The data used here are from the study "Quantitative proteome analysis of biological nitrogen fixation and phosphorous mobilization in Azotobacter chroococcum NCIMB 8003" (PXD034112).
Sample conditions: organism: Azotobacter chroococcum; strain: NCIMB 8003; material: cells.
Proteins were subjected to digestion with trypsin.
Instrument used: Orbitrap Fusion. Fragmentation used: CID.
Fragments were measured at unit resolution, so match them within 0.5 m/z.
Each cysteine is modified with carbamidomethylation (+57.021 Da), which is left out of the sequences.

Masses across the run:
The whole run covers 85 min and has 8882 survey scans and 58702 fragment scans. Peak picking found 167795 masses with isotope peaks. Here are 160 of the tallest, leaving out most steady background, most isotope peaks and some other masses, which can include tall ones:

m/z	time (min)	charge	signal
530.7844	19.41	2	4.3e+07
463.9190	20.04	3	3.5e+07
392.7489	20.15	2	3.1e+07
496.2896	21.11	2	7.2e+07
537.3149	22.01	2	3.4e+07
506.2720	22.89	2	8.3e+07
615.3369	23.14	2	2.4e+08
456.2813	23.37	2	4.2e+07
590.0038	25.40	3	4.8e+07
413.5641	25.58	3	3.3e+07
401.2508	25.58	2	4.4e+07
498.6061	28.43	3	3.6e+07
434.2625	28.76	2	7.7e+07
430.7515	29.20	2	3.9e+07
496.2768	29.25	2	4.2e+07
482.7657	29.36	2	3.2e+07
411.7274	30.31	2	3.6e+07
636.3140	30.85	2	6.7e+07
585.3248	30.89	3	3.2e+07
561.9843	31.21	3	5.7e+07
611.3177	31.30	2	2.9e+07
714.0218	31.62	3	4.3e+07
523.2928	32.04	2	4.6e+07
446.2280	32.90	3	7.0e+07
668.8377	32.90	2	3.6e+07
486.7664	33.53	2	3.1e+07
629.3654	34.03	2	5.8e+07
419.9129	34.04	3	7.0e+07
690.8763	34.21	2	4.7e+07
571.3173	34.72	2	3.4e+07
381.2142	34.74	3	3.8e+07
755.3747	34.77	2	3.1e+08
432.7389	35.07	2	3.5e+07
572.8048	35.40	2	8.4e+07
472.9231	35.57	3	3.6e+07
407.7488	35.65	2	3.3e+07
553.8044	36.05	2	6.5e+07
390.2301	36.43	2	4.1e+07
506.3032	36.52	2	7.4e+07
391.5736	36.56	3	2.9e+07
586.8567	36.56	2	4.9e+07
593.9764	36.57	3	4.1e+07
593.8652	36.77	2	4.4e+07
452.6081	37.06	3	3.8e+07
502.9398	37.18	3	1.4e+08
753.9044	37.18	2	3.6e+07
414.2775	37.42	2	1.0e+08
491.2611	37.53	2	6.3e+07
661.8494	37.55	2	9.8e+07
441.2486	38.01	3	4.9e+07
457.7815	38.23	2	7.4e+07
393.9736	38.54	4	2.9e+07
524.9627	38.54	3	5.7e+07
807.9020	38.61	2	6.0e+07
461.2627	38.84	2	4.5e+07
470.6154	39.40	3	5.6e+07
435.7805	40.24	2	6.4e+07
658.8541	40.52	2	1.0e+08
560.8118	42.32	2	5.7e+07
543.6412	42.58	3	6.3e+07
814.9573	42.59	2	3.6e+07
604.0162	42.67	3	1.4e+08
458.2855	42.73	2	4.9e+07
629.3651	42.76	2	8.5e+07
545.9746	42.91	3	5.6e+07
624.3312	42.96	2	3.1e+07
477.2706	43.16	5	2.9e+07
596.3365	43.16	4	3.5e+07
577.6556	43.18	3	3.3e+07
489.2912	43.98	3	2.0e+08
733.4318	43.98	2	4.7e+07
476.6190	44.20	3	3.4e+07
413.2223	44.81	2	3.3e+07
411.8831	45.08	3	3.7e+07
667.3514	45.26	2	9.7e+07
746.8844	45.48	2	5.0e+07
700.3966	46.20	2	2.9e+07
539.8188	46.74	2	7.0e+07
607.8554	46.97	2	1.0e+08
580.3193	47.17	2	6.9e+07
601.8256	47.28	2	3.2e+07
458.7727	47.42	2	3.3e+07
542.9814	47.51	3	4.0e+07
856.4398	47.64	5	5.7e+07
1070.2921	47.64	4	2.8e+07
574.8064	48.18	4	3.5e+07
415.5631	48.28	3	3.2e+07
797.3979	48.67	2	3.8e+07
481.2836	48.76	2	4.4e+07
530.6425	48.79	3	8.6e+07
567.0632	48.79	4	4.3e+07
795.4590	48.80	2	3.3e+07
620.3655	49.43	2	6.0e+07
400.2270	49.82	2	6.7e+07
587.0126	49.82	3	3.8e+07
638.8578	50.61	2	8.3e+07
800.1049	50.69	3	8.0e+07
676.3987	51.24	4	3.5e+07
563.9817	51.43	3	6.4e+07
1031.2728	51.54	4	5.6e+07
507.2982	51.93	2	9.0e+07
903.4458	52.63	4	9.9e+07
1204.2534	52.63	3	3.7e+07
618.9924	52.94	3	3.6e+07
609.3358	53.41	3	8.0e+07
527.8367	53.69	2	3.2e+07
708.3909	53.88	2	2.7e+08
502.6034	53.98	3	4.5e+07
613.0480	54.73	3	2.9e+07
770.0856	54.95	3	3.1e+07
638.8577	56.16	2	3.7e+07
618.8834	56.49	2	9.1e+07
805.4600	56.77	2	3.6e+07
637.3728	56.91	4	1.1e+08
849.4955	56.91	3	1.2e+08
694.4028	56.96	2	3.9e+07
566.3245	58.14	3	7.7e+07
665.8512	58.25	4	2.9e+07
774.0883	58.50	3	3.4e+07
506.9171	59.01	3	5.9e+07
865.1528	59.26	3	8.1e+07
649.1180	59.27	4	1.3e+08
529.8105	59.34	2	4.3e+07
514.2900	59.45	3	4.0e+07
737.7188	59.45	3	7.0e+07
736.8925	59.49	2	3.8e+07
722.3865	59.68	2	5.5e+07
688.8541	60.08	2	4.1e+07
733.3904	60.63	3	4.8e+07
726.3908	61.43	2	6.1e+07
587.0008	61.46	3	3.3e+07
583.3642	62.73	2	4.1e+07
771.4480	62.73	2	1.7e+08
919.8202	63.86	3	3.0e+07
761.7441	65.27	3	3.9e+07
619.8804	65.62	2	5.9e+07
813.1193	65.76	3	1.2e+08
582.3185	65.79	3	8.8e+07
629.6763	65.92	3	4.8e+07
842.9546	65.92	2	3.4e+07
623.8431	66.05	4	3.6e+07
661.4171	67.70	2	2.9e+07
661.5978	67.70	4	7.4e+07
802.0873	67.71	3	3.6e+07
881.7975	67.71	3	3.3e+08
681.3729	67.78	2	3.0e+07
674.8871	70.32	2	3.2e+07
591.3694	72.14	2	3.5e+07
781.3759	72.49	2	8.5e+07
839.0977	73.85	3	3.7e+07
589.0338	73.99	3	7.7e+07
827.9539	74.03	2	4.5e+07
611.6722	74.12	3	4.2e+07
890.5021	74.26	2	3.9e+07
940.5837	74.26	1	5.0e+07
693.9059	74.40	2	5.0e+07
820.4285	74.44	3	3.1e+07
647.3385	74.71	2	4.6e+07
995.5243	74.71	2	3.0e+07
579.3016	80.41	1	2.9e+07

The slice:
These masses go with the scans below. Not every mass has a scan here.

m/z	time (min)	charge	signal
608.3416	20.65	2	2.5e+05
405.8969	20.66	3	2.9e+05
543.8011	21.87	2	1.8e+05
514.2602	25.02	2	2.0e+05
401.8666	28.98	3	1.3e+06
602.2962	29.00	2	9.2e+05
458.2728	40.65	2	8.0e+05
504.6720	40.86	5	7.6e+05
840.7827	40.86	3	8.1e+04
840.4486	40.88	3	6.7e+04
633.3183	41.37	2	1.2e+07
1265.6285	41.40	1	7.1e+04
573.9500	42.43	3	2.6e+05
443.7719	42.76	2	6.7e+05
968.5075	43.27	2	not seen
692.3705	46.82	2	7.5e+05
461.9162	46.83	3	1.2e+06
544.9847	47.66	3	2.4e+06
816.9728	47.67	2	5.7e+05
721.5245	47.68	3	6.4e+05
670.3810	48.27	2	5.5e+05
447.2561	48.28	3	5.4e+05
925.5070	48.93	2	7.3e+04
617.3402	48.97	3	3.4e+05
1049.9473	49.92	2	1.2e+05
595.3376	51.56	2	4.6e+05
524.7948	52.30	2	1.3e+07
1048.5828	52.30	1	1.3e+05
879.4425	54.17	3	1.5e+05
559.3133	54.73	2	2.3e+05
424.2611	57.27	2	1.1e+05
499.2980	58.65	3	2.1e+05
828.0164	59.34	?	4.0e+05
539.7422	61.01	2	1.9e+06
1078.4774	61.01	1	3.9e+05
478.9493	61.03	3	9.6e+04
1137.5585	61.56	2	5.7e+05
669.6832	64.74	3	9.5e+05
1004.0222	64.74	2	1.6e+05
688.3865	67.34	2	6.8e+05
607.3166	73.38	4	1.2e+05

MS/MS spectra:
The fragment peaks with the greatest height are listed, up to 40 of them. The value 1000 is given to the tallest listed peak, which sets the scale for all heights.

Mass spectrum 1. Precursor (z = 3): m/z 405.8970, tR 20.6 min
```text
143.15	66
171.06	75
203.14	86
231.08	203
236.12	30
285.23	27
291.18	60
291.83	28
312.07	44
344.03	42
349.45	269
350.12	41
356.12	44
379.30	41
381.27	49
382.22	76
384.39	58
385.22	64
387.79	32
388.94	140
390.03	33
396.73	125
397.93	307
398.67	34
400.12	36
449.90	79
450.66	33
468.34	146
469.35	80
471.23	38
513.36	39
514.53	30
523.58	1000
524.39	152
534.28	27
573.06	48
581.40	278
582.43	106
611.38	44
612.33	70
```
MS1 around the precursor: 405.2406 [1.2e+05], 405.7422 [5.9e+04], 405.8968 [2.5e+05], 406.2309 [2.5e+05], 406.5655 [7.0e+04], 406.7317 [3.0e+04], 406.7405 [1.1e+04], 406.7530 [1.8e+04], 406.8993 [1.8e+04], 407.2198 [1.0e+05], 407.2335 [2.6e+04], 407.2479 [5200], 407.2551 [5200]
Interpretation: AVFHVQSSGKR
Certainty: firm, 99%
Annotation: 143.15 -> a(2), 171.06 -> b(2), 349.45 -> y(9)³⁺, 381.27 -> y(7)²⁺, 385.22 -> b(7)²⁺, 449.90 -> y(8)²⁺, 523.58 -> y(9)²⁺, 534.28 -> y(5), 573.06 -> y(10)²⁺

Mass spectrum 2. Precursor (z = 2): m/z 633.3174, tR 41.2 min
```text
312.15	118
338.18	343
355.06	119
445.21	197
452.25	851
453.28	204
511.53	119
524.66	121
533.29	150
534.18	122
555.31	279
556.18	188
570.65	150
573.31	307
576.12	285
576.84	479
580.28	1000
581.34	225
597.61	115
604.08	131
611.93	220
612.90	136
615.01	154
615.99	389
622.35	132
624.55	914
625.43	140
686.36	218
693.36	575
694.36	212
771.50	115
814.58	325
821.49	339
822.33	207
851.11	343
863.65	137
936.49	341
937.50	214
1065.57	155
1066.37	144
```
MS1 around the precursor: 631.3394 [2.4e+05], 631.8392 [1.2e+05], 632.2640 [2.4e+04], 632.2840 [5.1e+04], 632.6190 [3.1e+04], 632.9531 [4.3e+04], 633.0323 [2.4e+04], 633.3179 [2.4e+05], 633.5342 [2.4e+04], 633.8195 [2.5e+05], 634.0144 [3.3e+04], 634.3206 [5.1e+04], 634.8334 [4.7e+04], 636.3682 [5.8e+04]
Interpretation: LSEDQLQNYR
Certainty: firm, 99%
Annotation: 312.15 -> b(3)-H2O, 338.18 -> y(2), 445.21 -> b(4), 452.25 -> y(3), 453.28 -> y(3) 13C, 533.29 -> y(8)²⁺, 555.31 -> b(5)-H2O, 573.31 -> b(5), 576.84 -> y(9)²⁺, 580.28 -> y(4), 581.34 -> y(4) 13C, 624.55 -> p-H2O²⁺, 686.36 -> b(6), 693.36 -> y(5), 694.36 -> y(5) 13C, 821.49 -> y(6), 822.33 -> y(6) 13C, 936.49 -> y(7), 937.50 -> y(7) 13C, 1065.57 -> y(8)

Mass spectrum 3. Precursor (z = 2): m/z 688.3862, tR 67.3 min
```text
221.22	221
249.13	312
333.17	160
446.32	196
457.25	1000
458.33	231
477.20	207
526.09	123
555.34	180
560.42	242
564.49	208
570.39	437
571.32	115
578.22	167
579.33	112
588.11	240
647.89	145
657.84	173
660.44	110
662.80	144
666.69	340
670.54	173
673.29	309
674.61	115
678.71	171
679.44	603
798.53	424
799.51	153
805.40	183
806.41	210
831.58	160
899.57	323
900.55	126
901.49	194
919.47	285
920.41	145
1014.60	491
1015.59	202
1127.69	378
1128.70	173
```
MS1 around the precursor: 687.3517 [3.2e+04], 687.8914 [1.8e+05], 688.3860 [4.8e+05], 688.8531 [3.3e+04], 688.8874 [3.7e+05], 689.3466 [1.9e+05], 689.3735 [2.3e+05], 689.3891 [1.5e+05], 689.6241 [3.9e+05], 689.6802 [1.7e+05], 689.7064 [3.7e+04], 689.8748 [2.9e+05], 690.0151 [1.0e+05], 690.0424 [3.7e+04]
Interpretation: TFIDTLDIPAAAK
Certainty: firm, 99%
Annotation: 221.22 -> a(2), 249.13 -> b(2), 457.25 -> y(5), 458.33 -> y(5) 13C, 477.20 -> b(4), 555.34 -> y(11)-H2O²⁺, 560.42 -> b(5)-H2O, 564.49 -> y(11)²⁺, 570.39 -> y(6), 571.32 -> y(6) 13C, 578.22 -> b(5), 673.29 -> b(6)-H2O, 679.44 -> p-H2O²⁺, 798.53 -> y(8), 799.51 -> y(8) 13C, 806.41 -> b(7), 899.57 -> y(9), 900.55 -> y(9) 13C, 901.49 -> b(8)-H2O, 919.47 -> b(8), 920.41 -> b(8) 13C, 1014.60 -> y(10), 1015.59 -> y(10) 13C, 1127.69 -> y(11), 1128.70 -> y(11) 13C

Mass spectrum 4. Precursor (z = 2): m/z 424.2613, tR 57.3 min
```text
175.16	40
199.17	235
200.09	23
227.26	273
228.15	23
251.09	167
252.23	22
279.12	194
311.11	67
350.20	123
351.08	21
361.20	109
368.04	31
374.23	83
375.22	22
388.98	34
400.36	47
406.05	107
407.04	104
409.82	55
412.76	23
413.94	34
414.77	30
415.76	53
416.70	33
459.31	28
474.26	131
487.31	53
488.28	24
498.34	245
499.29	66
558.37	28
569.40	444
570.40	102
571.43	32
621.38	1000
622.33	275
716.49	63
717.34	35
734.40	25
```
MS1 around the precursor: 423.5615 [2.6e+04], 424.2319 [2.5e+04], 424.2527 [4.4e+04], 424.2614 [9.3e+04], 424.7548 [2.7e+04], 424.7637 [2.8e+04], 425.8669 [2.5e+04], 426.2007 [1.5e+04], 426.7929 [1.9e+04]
Interpretation: ILFLADR
Certainty: tentative, 50%
Other possibilities: LLFLADR [tentative, 50%]
The sequence fits with Ile and with Leu.
Annotation, assuming the first: 175.16 -> y(1), 199.17 -> a(2), 227.26 -> b(2), 361.20 -> y(3), 374.23 -> b(3), 375.22 -> b(3) 13C, 459.31 -> a(4), 474.26 -> y(4), 487.31 -> b(4), 558.37 -> b(5), 621.38 -> y(5), 622.33 -> y(5) 13C, 716.49 -> y(6)-H2O, 734.40 -> y(6)

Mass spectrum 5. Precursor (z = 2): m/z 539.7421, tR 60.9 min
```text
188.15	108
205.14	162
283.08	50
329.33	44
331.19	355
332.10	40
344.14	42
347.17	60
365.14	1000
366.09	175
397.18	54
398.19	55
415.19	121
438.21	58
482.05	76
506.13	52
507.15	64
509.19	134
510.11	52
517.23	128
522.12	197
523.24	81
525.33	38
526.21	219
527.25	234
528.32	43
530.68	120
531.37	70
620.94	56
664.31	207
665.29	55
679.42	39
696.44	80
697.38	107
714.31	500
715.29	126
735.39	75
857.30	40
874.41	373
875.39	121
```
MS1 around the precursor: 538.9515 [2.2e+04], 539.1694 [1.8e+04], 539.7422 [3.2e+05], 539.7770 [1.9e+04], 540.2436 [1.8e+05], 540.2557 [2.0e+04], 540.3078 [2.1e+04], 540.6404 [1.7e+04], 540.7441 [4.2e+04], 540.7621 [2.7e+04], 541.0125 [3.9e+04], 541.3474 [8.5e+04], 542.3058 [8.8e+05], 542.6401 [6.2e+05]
Interpretation: TNGAAEGICW
Certainty: good, 90%
Annotation: 188.15 -> a(2), 205.14 -> y(1), 344.14 -> b(4), 347.17 -> y(2)-H2O, 365.14 -> y(2), 366.09 -> y(2) 13C, 397.18 -> b(5)-H2O, 398.19 -> b(5)-NH3, 415.19 -> b(5), 517.23 -> y(4)-H2O, 526.21 -> b(6)-H2O, 527.25 -> b(6)-NH3, 528.32 -> b(6)-NH3 13C, 530.68 -> p-H2O²⁺, 664.31 -> y(5), 665.29 -> y(5) 13C, 696.44 -> b(8)-H2O, 697.38 -> b(8)-NH3, 714.31 -> b(8), 715.29 -> b(8) 13C, 735.39 -> y(6), 857.30 -> b(9)-NH3, 874.41 -> b(9), 875.39 -> b(9) 13C

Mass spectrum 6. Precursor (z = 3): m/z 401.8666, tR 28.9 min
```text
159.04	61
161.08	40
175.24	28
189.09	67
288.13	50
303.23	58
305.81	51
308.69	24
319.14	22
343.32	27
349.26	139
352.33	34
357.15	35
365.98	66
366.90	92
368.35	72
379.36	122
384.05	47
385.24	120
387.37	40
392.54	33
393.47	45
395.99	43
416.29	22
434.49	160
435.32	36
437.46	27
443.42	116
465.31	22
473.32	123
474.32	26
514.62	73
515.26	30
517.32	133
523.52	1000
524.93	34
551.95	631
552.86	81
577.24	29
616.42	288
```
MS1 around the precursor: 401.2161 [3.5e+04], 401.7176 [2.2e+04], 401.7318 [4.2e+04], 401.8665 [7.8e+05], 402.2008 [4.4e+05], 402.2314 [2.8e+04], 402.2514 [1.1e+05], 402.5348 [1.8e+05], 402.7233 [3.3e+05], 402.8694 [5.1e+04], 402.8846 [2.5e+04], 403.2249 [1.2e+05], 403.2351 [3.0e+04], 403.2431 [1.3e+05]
Interpretation: TGCQFHGLGAR
Certainty: firm, 99%
Annotation: 159.04 -> b(2), 175.24 -> y(1), 303.23 -> y(3), 305.81 -> y(6)²⁺, 319.14 -> b(3), 349.26 -> y(9)³⁺, 379.36 -> y(7)²⁺, 416.29 -> y(4), 443.42 -> y(8)²⁺, 473.32 -> y(5), 474.32 -> y(5) 13C, 523.52 -> y(9)²⁺, 551.95 -> y(10)²⁺

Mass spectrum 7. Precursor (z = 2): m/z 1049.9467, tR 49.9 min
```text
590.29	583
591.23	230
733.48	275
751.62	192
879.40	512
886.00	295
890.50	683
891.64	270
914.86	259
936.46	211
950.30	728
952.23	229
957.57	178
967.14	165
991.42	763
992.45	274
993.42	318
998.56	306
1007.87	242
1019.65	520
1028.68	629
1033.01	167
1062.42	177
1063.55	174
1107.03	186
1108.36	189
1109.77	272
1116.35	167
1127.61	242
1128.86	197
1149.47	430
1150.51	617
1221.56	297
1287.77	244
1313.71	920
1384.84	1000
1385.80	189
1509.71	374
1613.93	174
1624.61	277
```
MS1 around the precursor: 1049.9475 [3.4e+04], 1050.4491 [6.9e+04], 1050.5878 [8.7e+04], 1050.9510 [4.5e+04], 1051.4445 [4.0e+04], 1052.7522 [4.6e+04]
Interpretation: AEQFDCQASATGGWDCAPK
Certainty: firm, 99%
Annotation: 590.29 -> y(5), 879.40 -> b(7), 886.00 -> y(16)²⁺, 890.50 -> y(8), 891.64 -> y(8) 13C, 950.30 -> b(8), 991.42 -> y(9), 992.45 -> y(9) 13C, 1062.42 -> y(10), 1108.36 -> b(10), 1149.47 -> y(11), 1509.71 -> b(14), 1624.61 -> b(15)

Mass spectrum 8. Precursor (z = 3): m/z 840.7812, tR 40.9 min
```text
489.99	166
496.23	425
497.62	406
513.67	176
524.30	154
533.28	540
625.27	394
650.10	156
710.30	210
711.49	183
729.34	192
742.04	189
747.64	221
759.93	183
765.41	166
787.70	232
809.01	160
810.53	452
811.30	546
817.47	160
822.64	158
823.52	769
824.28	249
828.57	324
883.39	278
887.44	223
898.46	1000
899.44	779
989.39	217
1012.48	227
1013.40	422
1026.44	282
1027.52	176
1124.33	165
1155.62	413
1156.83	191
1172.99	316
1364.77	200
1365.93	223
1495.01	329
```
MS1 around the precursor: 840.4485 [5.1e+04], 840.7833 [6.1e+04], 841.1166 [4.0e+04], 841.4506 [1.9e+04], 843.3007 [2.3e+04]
Interpretation: RSHDALEANALSVEKSTGEVHLR as its M+1 isotope
Certainty: firm, 99%
Annotation: 496.23 -> b(4), 497.62 -> b(9)²⁺, 524.30 -> y(4), 533.28 -> b(10)²⁺, 710.30 -> y(6), 747.64 -> b(14)²⁺, 811.30 -> y(7), 898.46 -> y(8), 989.39 -> b(19)-H2O²⁺, 1012.48 -> y(19)²⁺, 1026.44 -> y(9), 1027.52 -> y(9) 13C, 1155.62 -> y(10), 1172.99 -> b(22)²⁺, 1364.77 -> b(13)

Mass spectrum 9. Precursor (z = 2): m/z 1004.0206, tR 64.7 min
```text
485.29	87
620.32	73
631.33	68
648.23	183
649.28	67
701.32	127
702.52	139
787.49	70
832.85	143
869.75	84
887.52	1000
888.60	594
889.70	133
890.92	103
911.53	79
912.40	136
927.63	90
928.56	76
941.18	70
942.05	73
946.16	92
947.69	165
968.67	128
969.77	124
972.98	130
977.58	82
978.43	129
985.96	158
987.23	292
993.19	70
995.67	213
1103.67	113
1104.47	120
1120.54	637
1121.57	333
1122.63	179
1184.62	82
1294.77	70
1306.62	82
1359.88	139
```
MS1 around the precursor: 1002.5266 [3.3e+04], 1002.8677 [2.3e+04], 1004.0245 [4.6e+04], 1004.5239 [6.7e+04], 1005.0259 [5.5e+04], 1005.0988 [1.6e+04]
Interpretation: RYAQEPFLDGEQLVWR
Certainty: tentative, 60%
Annotation: 620.32 -> a(5), 631.33 -> b(5)-NH3, 648.23 -> b(5), 649.28 -> b(5) 13C, 701.32 -> y(5), 887.52 -> y(7), 888.60 -> y(7) 13C, 1120.54 -> b(9), 1121.57 -> b(9) 13C, 1306.62 -> b(11), 1359.88 -> y(11)

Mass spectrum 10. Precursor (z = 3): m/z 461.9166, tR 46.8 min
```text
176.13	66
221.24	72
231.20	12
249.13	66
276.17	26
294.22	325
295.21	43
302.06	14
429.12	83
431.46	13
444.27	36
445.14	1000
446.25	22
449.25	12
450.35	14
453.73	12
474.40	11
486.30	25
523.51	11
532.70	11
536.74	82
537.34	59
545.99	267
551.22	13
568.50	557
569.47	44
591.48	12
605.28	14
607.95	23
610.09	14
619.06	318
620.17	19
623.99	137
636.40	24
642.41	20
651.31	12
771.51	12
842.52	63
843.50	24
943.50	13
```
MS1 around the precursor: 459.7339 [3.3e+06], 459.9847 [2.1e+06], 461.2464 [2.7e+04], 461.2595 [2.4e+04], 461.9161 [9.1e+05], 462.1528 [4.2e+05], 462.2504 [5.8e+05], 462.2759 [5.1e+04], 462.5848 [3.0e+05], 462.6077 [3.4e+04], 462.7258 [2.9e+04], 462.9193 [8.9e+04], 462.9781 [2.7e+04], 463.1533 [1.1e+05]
Interpretation: FTAEGVKEIDFK
Certainty: firm, 99%
Annotation: 221.24 -> a(2), 249.13 -> b(2), 276.17 -> y(2)-H2O, 294.22 -> y(2), 536.74 -> b(10)-H2O²⁺, 545.99 -> b(10)²⁺, 568.50 -> y(10)²⁺, 619.06 -> y(11)²⁺

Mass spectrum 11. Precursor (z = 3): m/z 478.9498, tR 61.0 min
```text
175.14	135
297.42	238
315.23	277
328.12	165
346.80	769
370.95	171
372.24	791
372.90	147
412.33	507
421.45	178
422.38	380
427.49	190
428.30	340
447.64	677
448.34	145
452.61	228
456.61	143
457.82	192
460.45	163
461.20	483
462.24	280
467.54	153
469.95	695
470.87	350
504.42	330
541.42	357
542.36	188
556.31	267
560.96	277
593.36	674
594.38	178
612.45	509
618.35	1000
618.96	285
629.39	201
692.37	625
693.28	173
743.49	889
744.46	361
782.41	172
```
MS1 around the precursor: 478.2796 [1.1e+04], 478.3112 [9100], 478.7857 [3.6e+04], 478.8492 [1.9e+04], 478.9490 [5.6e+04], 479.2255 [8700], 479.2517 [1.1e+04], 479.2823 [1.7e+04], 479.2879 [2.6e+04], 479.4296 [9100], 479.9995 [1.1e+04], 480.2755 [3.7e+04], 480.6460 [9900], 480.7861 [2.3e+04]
Interpretation: HN[+0.9840]VQLVMAILPAK
Certainty: fair, 80%
Other possibilities: HNVQ[+0.9840]LVMAILPAK [speculative, 15%]
Too few site-determining ions to place the modification firmly.
Annotation, assuming the first: 297.42 -> b(5)²⁺, 315.23 -> y(3), 346.80 -> b(6)²⁺, 372.24 -> y(7)²⁺, 412.33 -> b(7)²⁺, 428.30 -> y(4), 447.64 -> b(8)²⁺, 504.42 -> b(9)²⁺, 541.42 -> y(5), 560.96 -> b(10)²⁺, 593.36 -> b(5), 594.38 -> b(5) 13C, 612.45 -> y(6), 692.37 -> b(6), 693.28 -> b(6) 13C, 743.49 -> y(7), 744.46 -> y(7) 13C

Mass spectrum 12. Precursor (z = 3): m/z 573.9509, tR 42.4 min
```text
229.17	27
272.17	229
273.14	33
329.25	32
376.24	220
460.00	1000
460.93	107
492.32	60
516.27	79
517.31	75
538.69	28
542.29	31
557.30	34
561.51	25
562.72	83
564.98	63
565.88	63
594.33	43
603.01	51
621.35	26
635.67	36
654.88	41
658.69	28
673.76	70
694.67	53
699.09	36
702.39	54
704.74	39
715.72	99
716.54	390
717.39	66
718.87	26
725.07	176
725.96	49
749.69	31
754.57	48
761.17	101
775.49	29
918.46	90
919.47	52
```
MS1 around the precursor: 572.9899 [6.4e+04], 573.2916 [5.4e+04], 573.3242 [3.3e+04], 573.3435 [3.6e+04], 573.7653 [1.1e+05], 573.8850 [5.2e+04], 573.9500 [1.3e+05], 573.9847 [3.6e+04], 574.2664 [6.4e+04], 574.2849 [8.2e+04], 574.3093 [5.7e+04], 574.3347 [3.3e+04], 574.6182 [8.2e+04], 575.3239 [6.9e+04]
Interpretation: VIDRTSMNTWEDPR
Certainty: good, 90%
Annotation: 272.17 -> y(2), 516.27 -> y(4), 603.01 -> b(10)²⁺, 702.39 -> y(5), 715.72 -> b(12)-H2O²⁺, 725.07 -> b(12)²⁺, 754.57 -> y(12)²⁺

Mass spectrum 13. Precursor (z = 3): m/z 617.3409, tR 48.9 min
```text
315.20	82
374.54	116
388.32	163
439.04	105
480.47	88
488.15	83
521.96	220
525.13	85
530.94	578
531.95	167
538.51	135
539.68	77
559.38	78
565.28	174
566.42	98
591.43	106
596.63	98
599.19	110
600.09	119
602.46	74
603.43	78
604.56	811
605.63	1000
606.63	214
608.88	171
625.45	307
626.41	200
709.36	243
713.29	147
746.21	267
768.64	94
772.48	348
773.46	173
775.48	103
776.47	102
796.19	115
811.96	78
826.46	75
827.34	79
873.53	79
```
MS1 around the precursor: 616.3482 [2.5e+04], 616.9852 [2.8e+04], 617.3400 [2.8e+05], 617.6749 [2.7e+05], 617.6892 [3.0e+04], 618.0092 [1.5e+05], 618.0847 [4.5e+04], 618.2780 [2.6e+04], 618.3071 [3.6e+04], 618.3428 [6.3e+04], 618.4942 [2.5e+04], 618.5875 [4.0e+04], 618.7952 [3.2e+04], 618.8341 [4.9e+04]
Interpretation: HEAVQPITTTFPVNPAK
Certainty: good, 90%
Annotation: 315.20 -> y(3), 388.32 -> b(7)²⁺, 439.04 -> b(8)²⁺, 480.47 -> b(9)-H2O²⁺, 488.15 -> y(9)²⁺, 530.94 -> b(10)-H2O²⁺, 538.51 -> y(10)²⁺, 565.28 -> b(5), 604.56 -> b(11)-H2O²⁺, 625.45 -> y(6), 768.64 -> b(14)²⁺, 772.48 -> y(7), 773.46 -> y(7) 13C, 775.48 -> b(7), 873.53 -> y(8)

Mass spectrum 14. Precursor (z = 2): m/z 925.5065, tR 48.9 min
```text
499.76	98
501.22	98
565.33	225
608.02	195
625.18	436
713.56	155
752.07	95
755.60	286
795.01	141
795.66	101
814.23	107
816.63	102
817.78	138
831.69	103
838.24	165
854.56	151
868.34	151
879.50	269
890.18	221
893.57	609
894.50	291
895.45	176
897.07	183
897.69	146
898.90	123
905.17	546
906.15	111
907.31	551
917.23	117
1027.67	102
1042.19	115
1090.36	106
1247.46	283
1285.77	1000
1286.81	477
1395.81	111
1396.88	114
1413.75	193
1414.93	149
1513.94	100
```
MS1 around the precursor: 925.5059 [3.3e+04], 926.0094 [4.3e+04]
Interpretation: HEAVQPITTTFPVNPAK
Certainty: good, 90%
Annotation: 565.33 -> b(5), 625.18 -> y(6), 1285.77 -> y(12), 1286.81 -> y(12) 13C, 1395.81 -> y(13)-H2O, 1413.75 -> y(13), 1414.93 -> y(13) 13C

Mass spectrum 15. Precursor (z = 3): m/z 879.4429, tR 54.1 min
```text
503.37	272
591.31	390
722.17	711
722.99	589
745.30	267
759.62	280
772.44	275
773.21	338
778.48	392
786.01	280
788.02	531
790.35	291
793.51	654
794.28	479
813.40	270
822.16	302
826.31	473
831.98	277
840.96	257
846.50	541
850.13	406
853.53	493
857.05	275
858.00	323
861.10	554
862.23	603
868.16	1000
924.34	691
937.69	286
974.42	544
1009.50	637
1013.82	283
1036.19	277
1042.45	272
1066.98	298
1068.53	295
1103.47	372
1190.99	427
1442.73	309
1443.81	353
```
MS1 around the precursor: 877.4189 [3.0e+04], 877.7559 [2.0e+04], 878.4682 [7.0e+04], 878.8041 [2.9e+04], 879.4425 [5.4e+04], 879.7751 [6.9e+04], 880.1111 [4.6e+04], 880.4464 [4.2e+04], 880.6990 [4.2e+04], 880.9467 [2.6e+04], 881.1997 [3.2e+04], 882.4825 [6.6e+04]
Interpretation: CPSCDAVLYKPELEKTLEVCPK
Certainty: good, 90%
Annotation: 503.37 -> y(4), 722.17 -> y(12)²⁺, 745.30 -> y(6), 786.01 -> y(13)²⁺, 790.35 -> b(7), 826.31 -> y(21)³⁺, 831.98 -> b(14)²⁺, 846.50 -> y(7), 924.34 -> y(15)²⁺, 937.69 -> b(16)-H2O²⁺, 974.42 -> y(8), 1009.50 -> y(17)²⁺, 1066.98 -> y(18)²⁺, 1103.47 -> y(9), 1442.73 -> y(12)

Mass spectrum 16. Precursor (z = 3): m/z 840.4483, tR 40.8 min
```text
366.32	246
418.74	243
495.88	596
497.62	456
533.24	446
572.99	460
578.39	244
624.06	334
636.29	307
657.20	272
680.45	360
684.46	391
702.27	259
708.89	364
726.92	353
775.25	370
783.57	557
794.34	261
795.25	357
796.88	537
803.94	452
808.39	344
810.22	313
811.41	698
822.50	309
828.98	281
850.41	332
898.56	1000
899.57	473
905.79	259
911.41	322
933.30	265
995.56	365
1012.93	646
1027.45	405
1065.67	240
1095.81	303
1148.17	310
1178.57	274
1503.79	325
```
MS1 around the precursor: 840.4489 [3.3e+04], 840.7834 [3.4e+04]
Interpretation: RSHDALEANALSVEKSTGEVHLR
Certainty: good, 90%
Annotation: 533.24 -> b(10)²⁺, 578.39 -> y(10)²⁺, 680.45 -> b(6), 794.34 -> y(7)-NH3, 811.41 -> y(7) or b(15)²⁺, 898.56 -> y(8), 899.57 -> y(8) 13C, 905.79 -> b(17)²⁺, 1012.93 -> y(19)²⁺, 1065.67 -> b(10), 1178.57 -> b(11)

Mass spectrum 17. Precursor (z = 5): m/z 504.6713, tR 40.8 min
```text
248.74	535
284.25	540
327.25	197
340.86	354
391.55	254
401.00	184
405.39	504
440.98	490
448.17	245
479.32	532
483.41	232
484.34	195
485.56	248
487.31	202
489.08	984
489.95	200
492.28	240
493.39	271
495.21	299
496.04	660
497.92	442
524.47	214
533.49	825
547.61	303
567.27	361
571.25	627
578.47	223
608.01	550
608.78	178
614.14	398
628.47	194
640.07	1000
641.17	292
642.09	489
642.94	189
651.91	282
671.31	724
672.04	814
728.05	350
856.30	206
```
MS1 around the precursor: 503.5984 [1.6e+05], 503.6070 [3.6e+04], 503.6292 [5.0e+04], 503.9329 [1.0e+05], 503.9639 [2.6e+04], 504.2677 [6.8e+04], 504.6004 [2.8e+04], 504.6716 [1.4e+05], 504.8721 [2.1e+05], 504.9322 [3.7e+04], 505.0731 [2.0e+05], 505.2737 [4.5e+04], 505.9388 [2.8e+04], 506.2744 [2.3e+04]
Interpretation: RSHDALEANALSVEKSTGEVHLR
Certainty: firm, 99%
Annotation: 248.74 -> b(4)²⁺, 284.25 -> b(5)²⁺, 327.25 -> y(5)²⁺, 340.86 -> b(6)²⁺, 405.39 -> b(7)²⁺, 440.98 -> b(8)²⁺, 448.17 -> y(12)³⁺, 496.04 -> b(4), 497.92 -> b(9)²⁺, 524.47 -> y(4), 533.49 -> b(10)²⁺, 547.61 -> y(15)³⁺, 567.27 -> b(5), 571.25 -> y(16)³⁺, 578.47 -> y(10)²⁺, 614.14 -> y(17)³⁺, 651.91 -> y(18)³⁺, 671.31 -> y(12)²⁺, 728.05 -> y(13)²⁺, 856.30 -> y(16)²⁺

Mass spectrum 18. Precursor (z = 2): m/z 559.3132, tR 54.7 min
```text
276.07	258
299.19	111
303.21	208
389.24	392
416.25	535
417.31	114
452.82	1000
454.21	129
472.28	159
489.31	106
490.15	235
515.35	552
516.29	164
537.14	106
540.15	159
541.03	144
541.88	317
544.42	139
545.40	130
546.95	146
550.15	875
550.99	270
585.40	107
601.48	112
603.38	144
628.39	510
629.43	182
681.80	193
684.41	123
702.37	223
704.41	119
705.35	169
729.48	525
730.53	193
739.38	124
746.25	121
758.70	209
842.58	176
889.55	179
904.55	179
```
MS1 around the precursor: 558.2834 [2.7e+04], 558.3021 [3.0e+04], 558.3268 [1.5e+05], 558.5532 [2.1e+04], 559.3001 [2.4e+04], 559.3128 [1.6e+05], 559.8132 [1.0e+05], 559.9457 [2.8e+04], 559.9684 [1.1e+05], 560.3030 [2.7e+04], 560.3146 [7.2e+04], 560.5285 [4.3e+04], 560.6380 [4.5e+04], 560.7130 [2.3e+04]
Interpretation: CDLTLVIQR
Certainty: firm, 99%
Annotation: 276.07 -> b(2), 303.21 -> y(2), 389.24 -> b(3), 416.25 -> y(3), 417.31 -> y(3) 13C, 472.28 -> b(4)-H2O, 490.15 -> b(4), 515.35 -> y(4), 516.29 -> y(4) 13C, 550.15 -> p-H2O²⁺, 603.38 -> b(5), 628.39 -> y(5), 629.43 -> y(5) 13C, 684.41 -> b(6)-H2O, 702.37 -> b(6), 729.48 -> y(6), 730.53 -> y(6) 13C, 842.58 -> y(7)

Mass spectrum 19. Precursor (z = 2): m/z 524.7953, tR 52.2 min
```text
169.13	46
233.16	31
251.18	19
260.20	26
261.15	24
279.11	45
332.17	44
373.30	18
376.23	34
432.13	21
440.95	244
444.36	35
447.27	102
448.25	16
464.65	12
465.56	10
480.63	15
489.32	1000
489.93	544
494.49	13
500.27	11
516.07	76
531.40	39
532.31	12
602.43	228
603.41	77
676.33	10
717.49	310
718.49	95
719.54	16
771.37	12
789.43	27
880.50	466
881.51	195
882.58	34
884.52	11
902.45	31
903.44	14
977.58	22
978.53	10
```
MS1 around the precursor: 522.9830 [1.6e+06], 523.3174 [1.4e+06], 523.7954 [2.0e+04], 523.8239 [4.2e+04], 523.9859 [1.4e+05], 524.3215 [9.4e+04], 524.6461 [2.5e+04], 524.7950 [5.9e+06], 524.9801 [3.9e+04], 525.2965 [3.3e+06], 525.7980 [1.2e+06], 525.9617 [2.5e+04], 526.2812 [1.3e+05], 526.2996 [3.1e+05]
Interpretation: APYDASALLK
Certainty: firm, 99%
Annotation: 169.13 -> b(2), 260.20 -> y(2), 332.17 -> b(3), 373.30 -> y(3), 440.95 -> y(8)²⁺, 444.36 -> y(4), 447.27 -> b(4), 448.25 -> b(4) 13C, 489.32 -> y(9)²⁺, 500.27 -> b(5)-H2O, 516.07 -> p-H2O²⁺, 531.40 -> y(5), 532.31 -> y(5) 13C, 602.43 -> y(6), 603.41 -> y(6) 13C, 676.33 -> b(7), 717.49 -> y(7), 718.49 -> y(7) 13C, 771.37 -> b(8)-H2O, 789.43 -> b(8), 880.50 -> y(8), 881.51 -> y(8) 13C, 884.52 -> b(9)-H2O, 902.45 -> b(9), 903.44 -> b(9) 13C, 977.58 -> y(9), 978.53 -> y(9) 13C

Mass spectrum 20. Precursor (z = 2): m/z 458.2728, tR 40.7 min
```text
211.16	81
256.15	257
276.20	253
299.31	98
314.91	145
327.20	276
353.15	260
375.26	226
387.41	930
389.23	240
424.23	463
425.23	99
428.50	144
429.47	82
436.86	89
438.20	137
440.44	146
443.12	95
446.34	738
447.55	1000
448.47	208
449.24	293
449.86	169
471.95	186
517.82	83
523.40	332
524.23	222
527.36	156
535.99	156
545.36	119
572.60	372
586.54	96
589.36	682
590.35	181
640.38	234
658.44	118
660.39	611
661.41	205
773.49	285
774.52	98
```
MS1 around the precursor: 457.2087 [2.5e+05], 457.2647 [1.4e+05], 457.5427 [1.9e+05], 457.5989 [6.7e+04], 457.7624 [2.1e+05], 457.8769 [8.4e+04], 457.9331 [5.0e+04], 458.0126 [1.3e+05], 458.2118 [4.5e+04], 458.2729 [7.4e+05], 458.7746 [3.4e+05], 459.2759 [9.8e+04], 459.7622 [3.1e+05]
Interpretation: AALAEALTR
Certainty: firm, 99%
Annotation: 256.15 -> b(3), 276.20 -> y(2), 327.20 -> b(4), 387.41 -> y(7)²⁺, 389.23 -> y(3), 438.20 -> b(5)-H2O, 449.24 -> p-H2O²⁺, 527.36 -> b(6), 589.36 -> y(5), 590.35 -> y(5) 13C, 640.38 -> b(7), 660.39 -> y(6), 661.41 -> y(6) 13C, 773.49 -> y(7), 774.52 -> y(7) 13C

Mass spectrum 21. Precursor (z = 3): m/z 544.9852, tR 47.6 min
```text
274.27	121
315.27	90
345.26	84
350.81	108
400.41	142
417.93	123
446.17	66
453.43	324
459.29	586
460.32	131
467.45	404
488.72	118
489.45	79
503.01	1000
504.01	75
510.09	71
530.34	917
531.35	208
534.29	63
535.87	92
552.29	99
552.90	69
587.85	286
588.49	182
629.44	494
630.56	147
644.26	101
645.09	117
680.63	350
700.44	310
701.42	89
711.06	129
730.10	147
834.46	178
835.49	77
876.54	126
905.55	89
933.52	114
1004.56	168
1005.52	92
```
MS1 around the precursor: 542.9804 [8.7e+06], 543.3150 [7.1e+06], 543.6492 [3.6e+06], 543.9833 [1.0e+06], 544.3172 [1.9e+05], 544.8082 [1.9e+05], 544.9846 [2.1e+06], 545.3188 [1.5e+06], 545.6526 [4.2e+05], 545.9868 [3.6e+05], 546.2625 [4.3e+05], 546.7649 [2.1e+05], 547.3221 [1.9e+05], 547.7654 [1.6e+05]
Interpretation: VIGQHEAVVAVANAVR
Certainty: firm, 99%
Annotation: 274.27 -> y(2), 315.27 -> y(6)²⁺, 345.26 -> y(3), 350.81 -> y(7)²⁺, 400.41 -> y(8)²⁺, 417.93 -> b(8)²⁺, 459.29 -> y(4), 460.32 -> y(4) 13C, 467.45 -> b(9)²⁺, 503.01 -> b(10)²⁺, 530.34 -> y(5), 531.35 -> y(5) 13C, 552.29 -> b(11)²⁺, 587.85 -> b(12)²⁺, 629.44 -> y(6), 630.56 -> y(6) 13C, 645.09 -> b(13)²⁺, 680.63 -> b(14)²⁺, 700.44 -> y(7), 701.42 -> y(7) 13C, 711.06 -> y(14)²⁺, 730.10 -> b(15)²⁺, 834.46 -> b(8), 835.49 -> b(8) 13C, 933.52 -> b(9), 1004.56 -> b(10), 1005.52 -> b(10) 13C

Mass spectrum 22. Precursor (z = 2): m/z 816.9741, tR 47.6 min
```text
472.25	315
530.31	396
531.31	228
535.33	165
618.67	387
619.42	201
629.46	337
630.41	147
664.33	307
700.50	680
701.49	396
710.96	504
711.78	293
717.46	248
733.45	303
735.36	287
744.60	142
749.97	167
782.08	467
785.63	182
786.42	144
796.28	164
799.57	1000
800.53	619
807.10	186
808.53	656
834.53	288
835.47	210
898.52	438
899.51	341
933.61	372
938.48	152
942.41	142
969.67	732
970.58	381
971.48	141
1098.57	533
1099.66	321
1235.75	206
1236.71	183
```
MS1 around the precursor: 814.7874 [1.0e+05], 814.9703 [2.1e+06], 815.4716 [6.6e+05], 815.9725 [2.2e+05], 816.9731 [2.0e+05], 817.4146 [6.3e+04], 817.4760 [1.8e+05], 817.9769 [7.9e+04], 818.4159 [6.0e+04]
Same neutral mass as scan 21, in a different charge state and at about the same time. Recurring here: that scan's b(8), b(9), y(5), y(6), y(7) and y(14)²⁺.
Interpretation: VIGQHEAVVAVANAVR
Certainty: firm, 99%
Annotation: 530.31 -> y(5), 535.33 -> b(5), 618.67 -> y(12)²⁺, 629.46 -> y(6), 630.41 -> y(6) 13C, 664.33 -> b(6), 700.50 -> y(7), 701.49 -> y(7) 13C, 710.96 -> y(14)²⁺, 717.46 -> b(7)-H2O, 735.36 -> b(7), 799.57 -> y(8), 800.53 -> y(8) 13C, 834.53 -> b(8), 898.52 -> y(9), 933.61 -> b(9), 969.67 -> y(10), 970.58 -> y(10) 13C, 1098.57 -> y(11), 1099.66 -> y(11) 13C, 1235.75 -> y(12), 1236.71 -> y(12) 13C

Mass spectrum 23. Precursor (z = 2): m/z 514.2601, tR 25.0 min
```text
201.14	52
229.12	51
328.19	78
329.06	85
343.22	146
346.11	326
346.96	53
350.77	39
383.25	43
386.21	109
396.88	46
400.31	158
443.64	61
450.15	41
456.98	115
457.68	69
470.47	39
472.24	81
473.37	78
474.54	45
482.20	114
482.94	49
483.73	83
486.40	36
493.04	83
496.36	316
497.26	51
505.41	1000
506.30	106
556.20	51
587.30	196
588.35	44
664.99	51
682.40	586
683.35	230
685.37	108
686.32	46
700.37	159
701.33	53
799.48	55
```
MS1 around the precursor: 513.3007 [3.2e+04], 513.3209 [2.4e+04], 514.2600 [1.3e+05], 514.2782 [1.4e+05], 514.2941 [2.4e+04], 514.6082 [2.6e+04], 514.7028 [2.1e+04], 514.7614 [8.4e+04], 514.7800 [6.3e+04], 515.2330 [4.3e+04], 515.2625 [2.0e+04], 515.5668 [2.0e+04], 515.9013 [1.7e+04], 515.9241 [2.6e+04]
Interpretation: CGQPIEPAR
Certainty: firm, 99%
Annotation: 229.12 -> y(2)-NH3, 328.19 -> b(3)-H2O, 329.06 -> b(3)-NH3, 343.22 -> y(3), 346.11 -> b(3), 472.24 -> y(4), 505.41 -> p-H2O²⁺, 556.20 -> b(5), 682.40 -> y(6), 683.35 -> y(6) 13C, 685.37 -> b(6), 686.32 -> b(6) 13C

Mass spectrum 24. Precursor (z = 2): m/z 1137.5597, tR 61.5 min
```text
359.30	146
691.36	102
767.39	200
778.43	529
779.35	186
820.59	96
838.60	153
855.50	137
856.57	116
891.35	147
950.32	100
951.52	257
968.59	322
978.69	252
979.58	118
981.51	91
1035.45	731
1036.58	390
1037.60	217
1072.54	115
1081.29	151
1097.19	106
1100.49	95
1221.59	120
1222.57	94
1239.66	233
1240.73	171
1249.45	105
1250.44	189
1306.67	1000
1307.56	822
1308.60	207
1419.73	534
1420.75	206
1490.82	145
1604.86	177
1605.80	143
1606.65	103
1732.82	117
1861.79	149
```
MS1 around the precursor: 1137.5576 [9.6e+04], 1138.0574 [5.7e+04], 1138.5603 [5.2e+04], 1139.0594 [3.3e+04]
Interpretation: NAGAVEGANAIGDVGSLSCGDALR
Certainty: firm, 99%
Annotation: 359.30 -> y(3), 691.36 -> y(6), 767.39 -> b(9)-NH3, 778.43 -> y(7), 779.35 -> y(7) 13C, 838.60 -> y(17)²⁺, 855.50 -> b(10), 891.35 -> y(8), 951.52 -> b(11)-NH3, 968.59 -> b(11), 978.69 -> y(9), 979.58 -> y(9) 13C, 1035.45 -> y(10), 1036.58 -> y(10) 13C, 1221.59 -> b(14)-H2O, 1222.57 -> b(14)-H2O 13C, 1239.66 -> b(14), 1240.73 -> b(14) 13C, 1306.67 -> y(13), 1307.56 -> y(13) 13C, 1419.73 -> y(14), 1420.75 -> y(14) 13C, 1490.82 -> y(15), 1604.86 -> y(16), 1605.80 -> y(16) 13C, 1732.82 -> y(18), 1861.79 -> y(19)

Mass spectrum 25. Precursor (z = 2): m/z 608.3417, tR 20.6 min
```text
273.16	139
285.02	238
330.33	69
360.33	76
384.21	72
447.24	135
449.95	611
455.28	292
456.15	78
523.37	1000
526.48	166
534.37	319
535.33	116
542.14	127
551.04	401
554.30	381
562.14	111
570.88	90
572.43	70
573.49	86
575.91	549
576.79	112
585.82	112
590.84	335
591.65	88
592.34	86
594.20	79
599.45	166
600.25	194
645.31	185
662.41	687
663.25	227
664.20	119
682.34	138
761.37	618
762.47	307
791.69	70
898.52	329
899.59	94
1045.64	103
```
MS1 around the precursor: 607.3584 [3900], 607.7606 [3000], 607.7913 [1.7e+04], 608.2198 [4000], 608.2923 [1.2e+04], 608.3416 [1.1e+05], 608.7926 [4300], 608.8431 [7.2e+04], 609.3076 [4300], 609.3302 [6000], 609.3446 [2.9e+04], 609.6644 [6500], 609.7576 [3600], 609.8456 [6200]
The same neutral mass as scan 1, in a different charge state and at about the same time. Recurring here: that scan's y(5), y(8)²⁺ and y(9)²⁺.
Interpretation: AVFHVQSSGKR
Certainty: firm, 99%
Annotation: 360.33 -> y(3), 447.24 -> y(4), 449.95 -> y(8)²⁺, 455.28 -> b(4), 456.15 -> b(4) 13C, 523.37 -> y(9)²⁺, 534.37 -> y(5), 535.33 -> y(5) 13C, 554.30 -> b(5), 599.45 -> p-H2O²⁺, 645.31 -> y(6)-NH3, 662.41 -> y(6), 663.25 -> y(6) 13C, 682.34 -> b(6), 761.37 -> y(7), 762.47 -> y(7) 13C, 898.52 -> y(8), 899.59 -> y(8) 13C, 1045.64 -> y(9)

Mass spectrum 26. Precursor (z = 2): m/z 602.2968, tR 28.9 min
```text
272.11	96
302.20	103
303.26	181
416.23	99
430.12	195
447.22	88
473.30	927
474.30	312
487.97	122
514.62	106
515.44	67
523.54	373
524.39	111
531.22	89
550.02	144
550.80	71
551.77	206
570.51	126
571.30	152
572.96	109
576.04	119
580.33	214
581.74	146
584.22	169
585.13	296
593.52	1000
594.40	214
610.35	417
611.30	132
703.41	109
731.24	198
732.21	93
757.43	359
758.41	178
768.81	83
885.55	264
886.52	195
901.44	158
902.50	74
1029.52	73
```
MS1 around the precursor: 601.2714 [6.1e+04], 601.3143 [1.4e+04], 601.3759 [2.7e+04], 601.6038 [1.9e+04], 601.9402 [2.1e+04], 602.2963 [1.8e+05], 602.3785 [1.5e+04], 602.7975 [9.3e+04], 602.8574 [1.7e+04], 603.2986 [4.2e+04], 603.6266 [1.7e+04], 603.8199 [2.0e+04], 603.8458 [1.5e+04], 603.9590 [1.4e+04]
Same neutral mass as scan 6, in a different charge state and at about the same time. Recurring here: that scan's y(3), y(4), y(5), y(9)²⁺ and y(10)²⁺.
Interpretation: TGCQFHGLGAR
Certainty: firm, 99%
Annotation: 303.26 -> y(3), 416.23 -> y(4), 430.12 -> b(4)-NH3, 447.22 -> b(4), 473.30 -> y(5), 474.30 -> y(5) 13C, 523.54 -> y(9)²⁺, 551.77 -> y(10)²⁺, 593.52 -> p-H2O²⁺, 610.35 -> y(6), 611.30 -> y(6) 13C, 731.24 -> b(6), 732.21 -> b(6) 13C, 757.43 -> y(7), 758.41 -> y(7) 13C, 885.55 -> y(8), 901.44 -> b(8), 902.50 -> b(8) 13C, 1029.52 -> b(10)

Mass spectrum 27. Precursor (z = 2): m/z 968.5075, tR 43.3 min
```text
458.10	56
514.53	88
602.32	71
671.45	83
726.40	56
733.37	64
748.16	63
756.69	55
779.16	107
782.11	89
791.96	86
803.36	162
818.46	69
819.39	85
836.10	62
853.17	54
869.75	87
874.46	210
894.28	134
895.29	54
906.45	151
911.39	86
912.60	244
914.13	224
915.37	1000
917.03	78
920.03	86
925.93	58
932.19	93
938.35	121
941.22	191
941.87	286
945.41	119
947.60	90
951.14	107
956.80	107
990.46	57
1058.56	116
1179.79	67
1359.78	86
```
Interpretation: no confident match

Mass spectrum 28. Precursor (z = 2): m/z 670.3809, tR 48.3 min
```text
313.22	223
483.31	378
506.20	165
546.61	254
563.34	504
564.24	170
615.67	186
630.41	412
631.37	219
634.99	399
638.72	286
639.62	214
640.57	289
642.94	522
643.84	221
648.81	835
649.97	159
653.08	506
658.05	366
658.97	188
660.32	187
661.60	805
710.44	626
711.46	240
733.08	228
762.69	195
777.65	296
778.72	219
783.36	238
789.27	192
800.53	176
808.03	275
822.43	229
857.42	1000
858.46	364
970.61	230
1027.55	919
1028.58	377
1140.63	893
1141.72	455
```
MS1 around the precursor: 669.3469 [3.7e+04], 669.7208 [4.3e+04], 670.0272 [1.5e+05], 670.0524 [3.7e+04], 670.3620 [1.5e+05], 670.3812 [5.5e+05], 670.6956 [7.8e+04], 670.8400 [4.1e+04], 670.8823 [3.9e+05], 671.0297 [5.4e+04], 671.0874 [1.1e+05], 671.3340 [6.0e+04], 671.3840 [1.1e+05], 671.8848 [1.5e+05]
Interpretation: AKIGLFFGSNTGK
Certainty: firm, 99%
Annotation: 313.22 -> b(3), 483.31 -> b(5), 506.20 -> y(5), 563.34 -> y(6), 564.24 -> y(6) 13C, 630.41 -> b(6), 631.37 -> b(6) 13C, 634.99 -> y(12)²⁺, 661.60 -> p-H2O²⁺, 710.44 -> y(7), 711.46 -> y(7) 13C, 777.65 -> b(7), 857.42 -> y(8), 858.46 -> y(8) 13C, 970.61 -> y(9), 1027.55 -> y(10), 1028.58 -> y(10) 13C, 1140.63 -> y(11), 1141.72 -> y(11) 13C

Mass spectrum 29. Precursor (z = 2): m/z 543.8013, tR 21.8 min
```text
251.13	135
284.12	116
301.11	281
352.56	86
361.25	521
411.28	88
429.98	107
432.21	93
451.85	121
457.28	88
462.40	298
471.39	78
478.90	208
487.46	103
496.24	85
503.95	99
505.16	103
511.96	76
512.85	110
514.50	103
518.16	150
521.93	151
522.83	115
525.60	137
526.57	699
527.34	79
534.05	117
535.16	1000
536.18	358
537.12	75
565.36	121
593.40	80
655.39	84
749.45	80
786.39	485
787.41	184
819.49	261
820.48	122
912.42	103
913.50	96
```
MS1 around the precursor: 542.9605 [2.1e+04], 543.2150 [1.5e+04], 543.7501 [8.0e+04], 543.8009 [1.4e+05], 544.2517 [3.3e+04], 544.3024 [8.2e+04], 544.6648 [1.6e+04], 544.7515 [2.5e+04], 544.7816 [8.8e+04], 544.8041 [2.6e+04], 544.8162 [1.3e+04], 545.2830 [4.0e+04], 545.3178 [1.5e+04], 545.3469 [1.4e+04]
Interpretation: LHDRLNYR
Certainty: firm, 99%
Annotation: 251.13 -> b(2), 361.25 -> y(5)²⁺, 451.85 -> y(3), 505.16 -> b(4)-NH3, 565.36 -> y(4), 749.45 -> b(6), 912.42 -> b(7)

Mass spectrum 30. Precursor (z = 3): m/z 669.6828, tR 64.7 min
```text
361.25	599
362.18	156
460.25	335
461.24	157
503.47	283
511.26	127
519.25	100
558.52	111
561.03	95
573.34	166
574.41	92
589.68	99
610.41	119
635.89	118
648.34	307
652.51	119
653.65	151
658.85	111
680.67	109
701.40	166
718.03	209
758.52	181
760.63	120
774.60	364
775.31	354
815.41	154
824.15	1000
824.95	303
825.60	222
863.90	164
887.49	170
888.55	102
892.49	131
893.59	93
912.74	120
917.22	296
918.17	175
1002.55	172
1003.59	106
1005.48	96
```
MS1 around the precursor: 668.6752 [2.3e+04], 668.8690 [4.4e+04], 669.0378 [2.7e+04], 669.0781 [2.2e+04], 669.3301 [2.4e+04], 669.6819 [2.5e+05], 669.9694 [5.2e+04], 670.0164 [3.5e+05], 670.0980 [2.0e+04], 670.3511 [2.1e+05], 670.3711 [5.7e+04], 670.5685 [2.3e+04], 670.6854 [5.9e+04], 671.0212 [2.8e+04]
Interpretation: RYAQEPFLDGEQLVWR
Certainty: firm, 99%
Annotation: 361.25 -> y(2), 362.18 -> y(2) 13C, 460.25 -> y(3), 503.47 -> b(8)²⁺, 519.25 -> b(4), 558.52 -> y(9)²⁺, 561.03 -> b(9)²⁺, 573.34 -> y(4), 648.34 -> b(5), 680.67 -> y(11)²⁺, 701.40 -> y(5), 718.03 -> b(12)²⁺, 774.60 -> b(13)²⁺, 824.15 -> b(14)²⁺, 887.49 -> y(7), 888.55 -> y(7) 13C, 892.49 -> b(7), 893.59 -> b(7) 13C, 917.22 -> b(15)²⁺ or y(15)-H2O²⁺, 1002.55 -> y(8), 1003.59 -> y(8) 13C, 1005.48 -> b(8)

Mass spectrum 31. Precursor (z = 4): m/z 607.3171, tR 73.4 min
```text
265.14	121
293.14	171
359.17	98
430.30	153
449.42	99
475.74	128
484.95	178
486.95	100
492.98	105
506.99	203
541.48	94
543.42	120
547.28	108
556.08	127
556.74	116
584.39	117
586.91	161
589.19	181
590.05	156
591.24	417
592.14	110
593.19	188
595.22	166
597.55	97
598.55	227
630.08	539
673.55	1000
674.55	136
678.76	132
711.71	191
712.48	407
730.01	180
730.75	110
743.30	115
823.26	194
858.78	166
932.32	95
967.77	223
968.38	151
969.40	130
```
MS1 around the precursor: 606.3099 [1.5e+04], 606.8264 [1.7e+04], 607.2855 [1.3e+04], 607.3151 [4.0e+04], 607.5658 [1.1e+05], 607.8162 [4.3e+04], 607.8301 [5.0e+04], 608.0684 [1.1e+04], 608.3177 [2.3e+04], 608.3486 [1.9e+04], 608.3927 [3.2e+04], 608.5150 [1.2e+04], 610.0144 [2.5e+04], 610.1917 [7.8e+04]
Interpretation: YETVAFADAISFVSTVQREHR
Certainty: tentative, 50%
Other possibilities: YETVAFADALSFVSTVQREHR [tentative, 50%]
The sequence fits with Ile and with Leu.
Annotation, assuming the first: 265.14 -> a(2), 293.14 -> b(2), 449.42 -> y(11)³⁺ or b(8)²⁺, 506.99 -> y(8)²⁺, 541.48 -> b(10)²⁺, 630.08 -> y(10)²⁺, 673.55 -> y(11)²⁺, 712.48 -> y(19)³⁺, 730.01 -> y(12)²⁺, 823.26 -> y(14)²⁺, 858.78 -> y(15)²⁺, 932.32 -> y(16)²⁺, 967.77 -> y(17)²⁺, 968.38 -> b(9)

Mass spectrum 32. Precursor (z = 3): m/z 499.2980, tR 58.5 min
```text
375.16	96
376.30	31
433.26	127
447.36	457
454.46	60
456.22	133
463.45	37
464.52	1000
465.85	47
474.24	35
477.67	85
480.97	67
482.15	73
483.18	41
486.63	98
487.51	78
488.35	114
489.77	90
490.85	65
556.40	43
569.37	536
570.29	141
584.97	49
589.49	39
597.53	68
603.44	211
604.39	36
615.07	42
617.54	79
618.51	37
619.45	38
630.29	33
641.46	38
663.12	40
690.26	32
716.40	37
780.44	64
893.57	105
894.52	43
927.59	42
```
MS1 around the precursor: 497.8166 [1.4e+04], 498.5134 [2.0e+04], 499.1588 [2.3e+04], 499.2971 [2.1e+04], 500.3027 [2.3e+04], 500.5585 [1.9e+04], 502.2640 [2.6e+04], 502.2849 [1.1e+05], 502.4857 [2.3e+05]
Interpretation: RADLIPNLVETVR
Certainty: good, 90%
Annotation: 375.16 -> y(3), 376.30 -> y(3) 13C, 447.36 -> b(8)²⁺, 456.22 -> b(4), 464.52 -> y(8)²⁺, 569.37 -> b(5), 570.29 -> b(5) 13C, 603.44 -> y(5), 604.39 -> y(5) 13C, 716.40 -> y(6), 780.44 -> b(7), 893.57 -> b(8), 894.52 -> b(8) 13C, 927.59 -> y(8)

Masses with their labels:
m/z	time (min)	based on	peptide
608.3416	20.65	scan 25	AVFHVQSSGKR
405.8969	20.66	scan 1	AVFHVQSSGKR
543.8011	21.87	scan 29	LHDRLNYR
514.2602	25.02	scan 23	CGQPIEPAR
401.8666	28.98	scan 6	TGCQFHGLGAR
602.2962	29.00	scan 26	TGCQFHGLGAR
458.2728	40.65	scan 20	AALAEALTR
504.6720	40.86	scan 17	RSHDALEANALSVEKSTGEVHLR
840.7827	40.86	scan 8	RSHDALEANALSVEKSTGEVHLR as its M+1 isotope
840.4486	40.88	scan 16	RSHDALEANALSVEKSTGEVHLR
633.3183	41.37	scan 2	LSEDQLQNYR
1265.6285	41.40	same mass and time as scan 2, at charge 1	LSEDQLQNYR
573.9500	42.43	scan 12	VIDRTSMNTWEDPR
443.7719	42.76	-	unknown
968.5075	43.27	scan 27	unknown
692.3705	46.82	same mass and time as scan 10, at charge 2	FTAEGVKEIDFK
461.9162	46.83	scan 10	FTAEGVKEIDFK
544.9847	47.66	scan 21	VIGQHEAVVAVANAVR
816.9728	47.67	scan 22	VIGQHEAVVAVANAVR
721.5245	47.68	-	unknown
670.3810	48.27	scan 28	AKIGLFFGSNTGK
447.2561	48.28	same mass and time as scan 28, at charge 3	AKIGLFFGSNTGK
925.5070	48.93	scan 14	HEAVQPITTTFPVNPAK
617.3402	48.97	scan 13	HEAVQPITTTFPVNPAK
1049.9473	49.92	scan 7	AEQFDCQASATGGWDCAPK
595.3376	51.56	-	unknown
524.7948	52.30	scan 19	APYDASALLK
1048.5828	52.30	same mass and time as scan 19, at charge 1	APYDASALLK
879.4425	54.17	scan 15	CPSCDAVLYKPELEKTLEVCPK
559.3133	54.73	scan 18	CDLTLVIQR
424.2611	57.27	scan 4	ILFLADR (I or L uncertain)
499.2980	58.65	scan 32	RADLIPNLVETVR
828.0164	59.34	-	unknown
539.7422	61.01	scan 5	TNGAAEGICW
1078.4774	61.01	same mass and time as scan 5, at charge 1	TNGAAEGICW
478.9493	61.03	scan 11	HN[+0.9840]VQLVMAILPAK (site uncertain)
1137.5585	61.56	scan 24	NAGAVEGANAIGDVGSLSCGDALR
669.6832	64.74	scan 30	RYAQEPFLDGEQLVWR
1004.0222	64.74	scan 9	RYAQEPFLDGEQLVWR (uncertain)
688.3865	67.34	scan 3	TFIDTLDIPAAAK
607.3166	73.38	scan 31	YETVAFADAISFVSTVQREHR (I or L uncertain)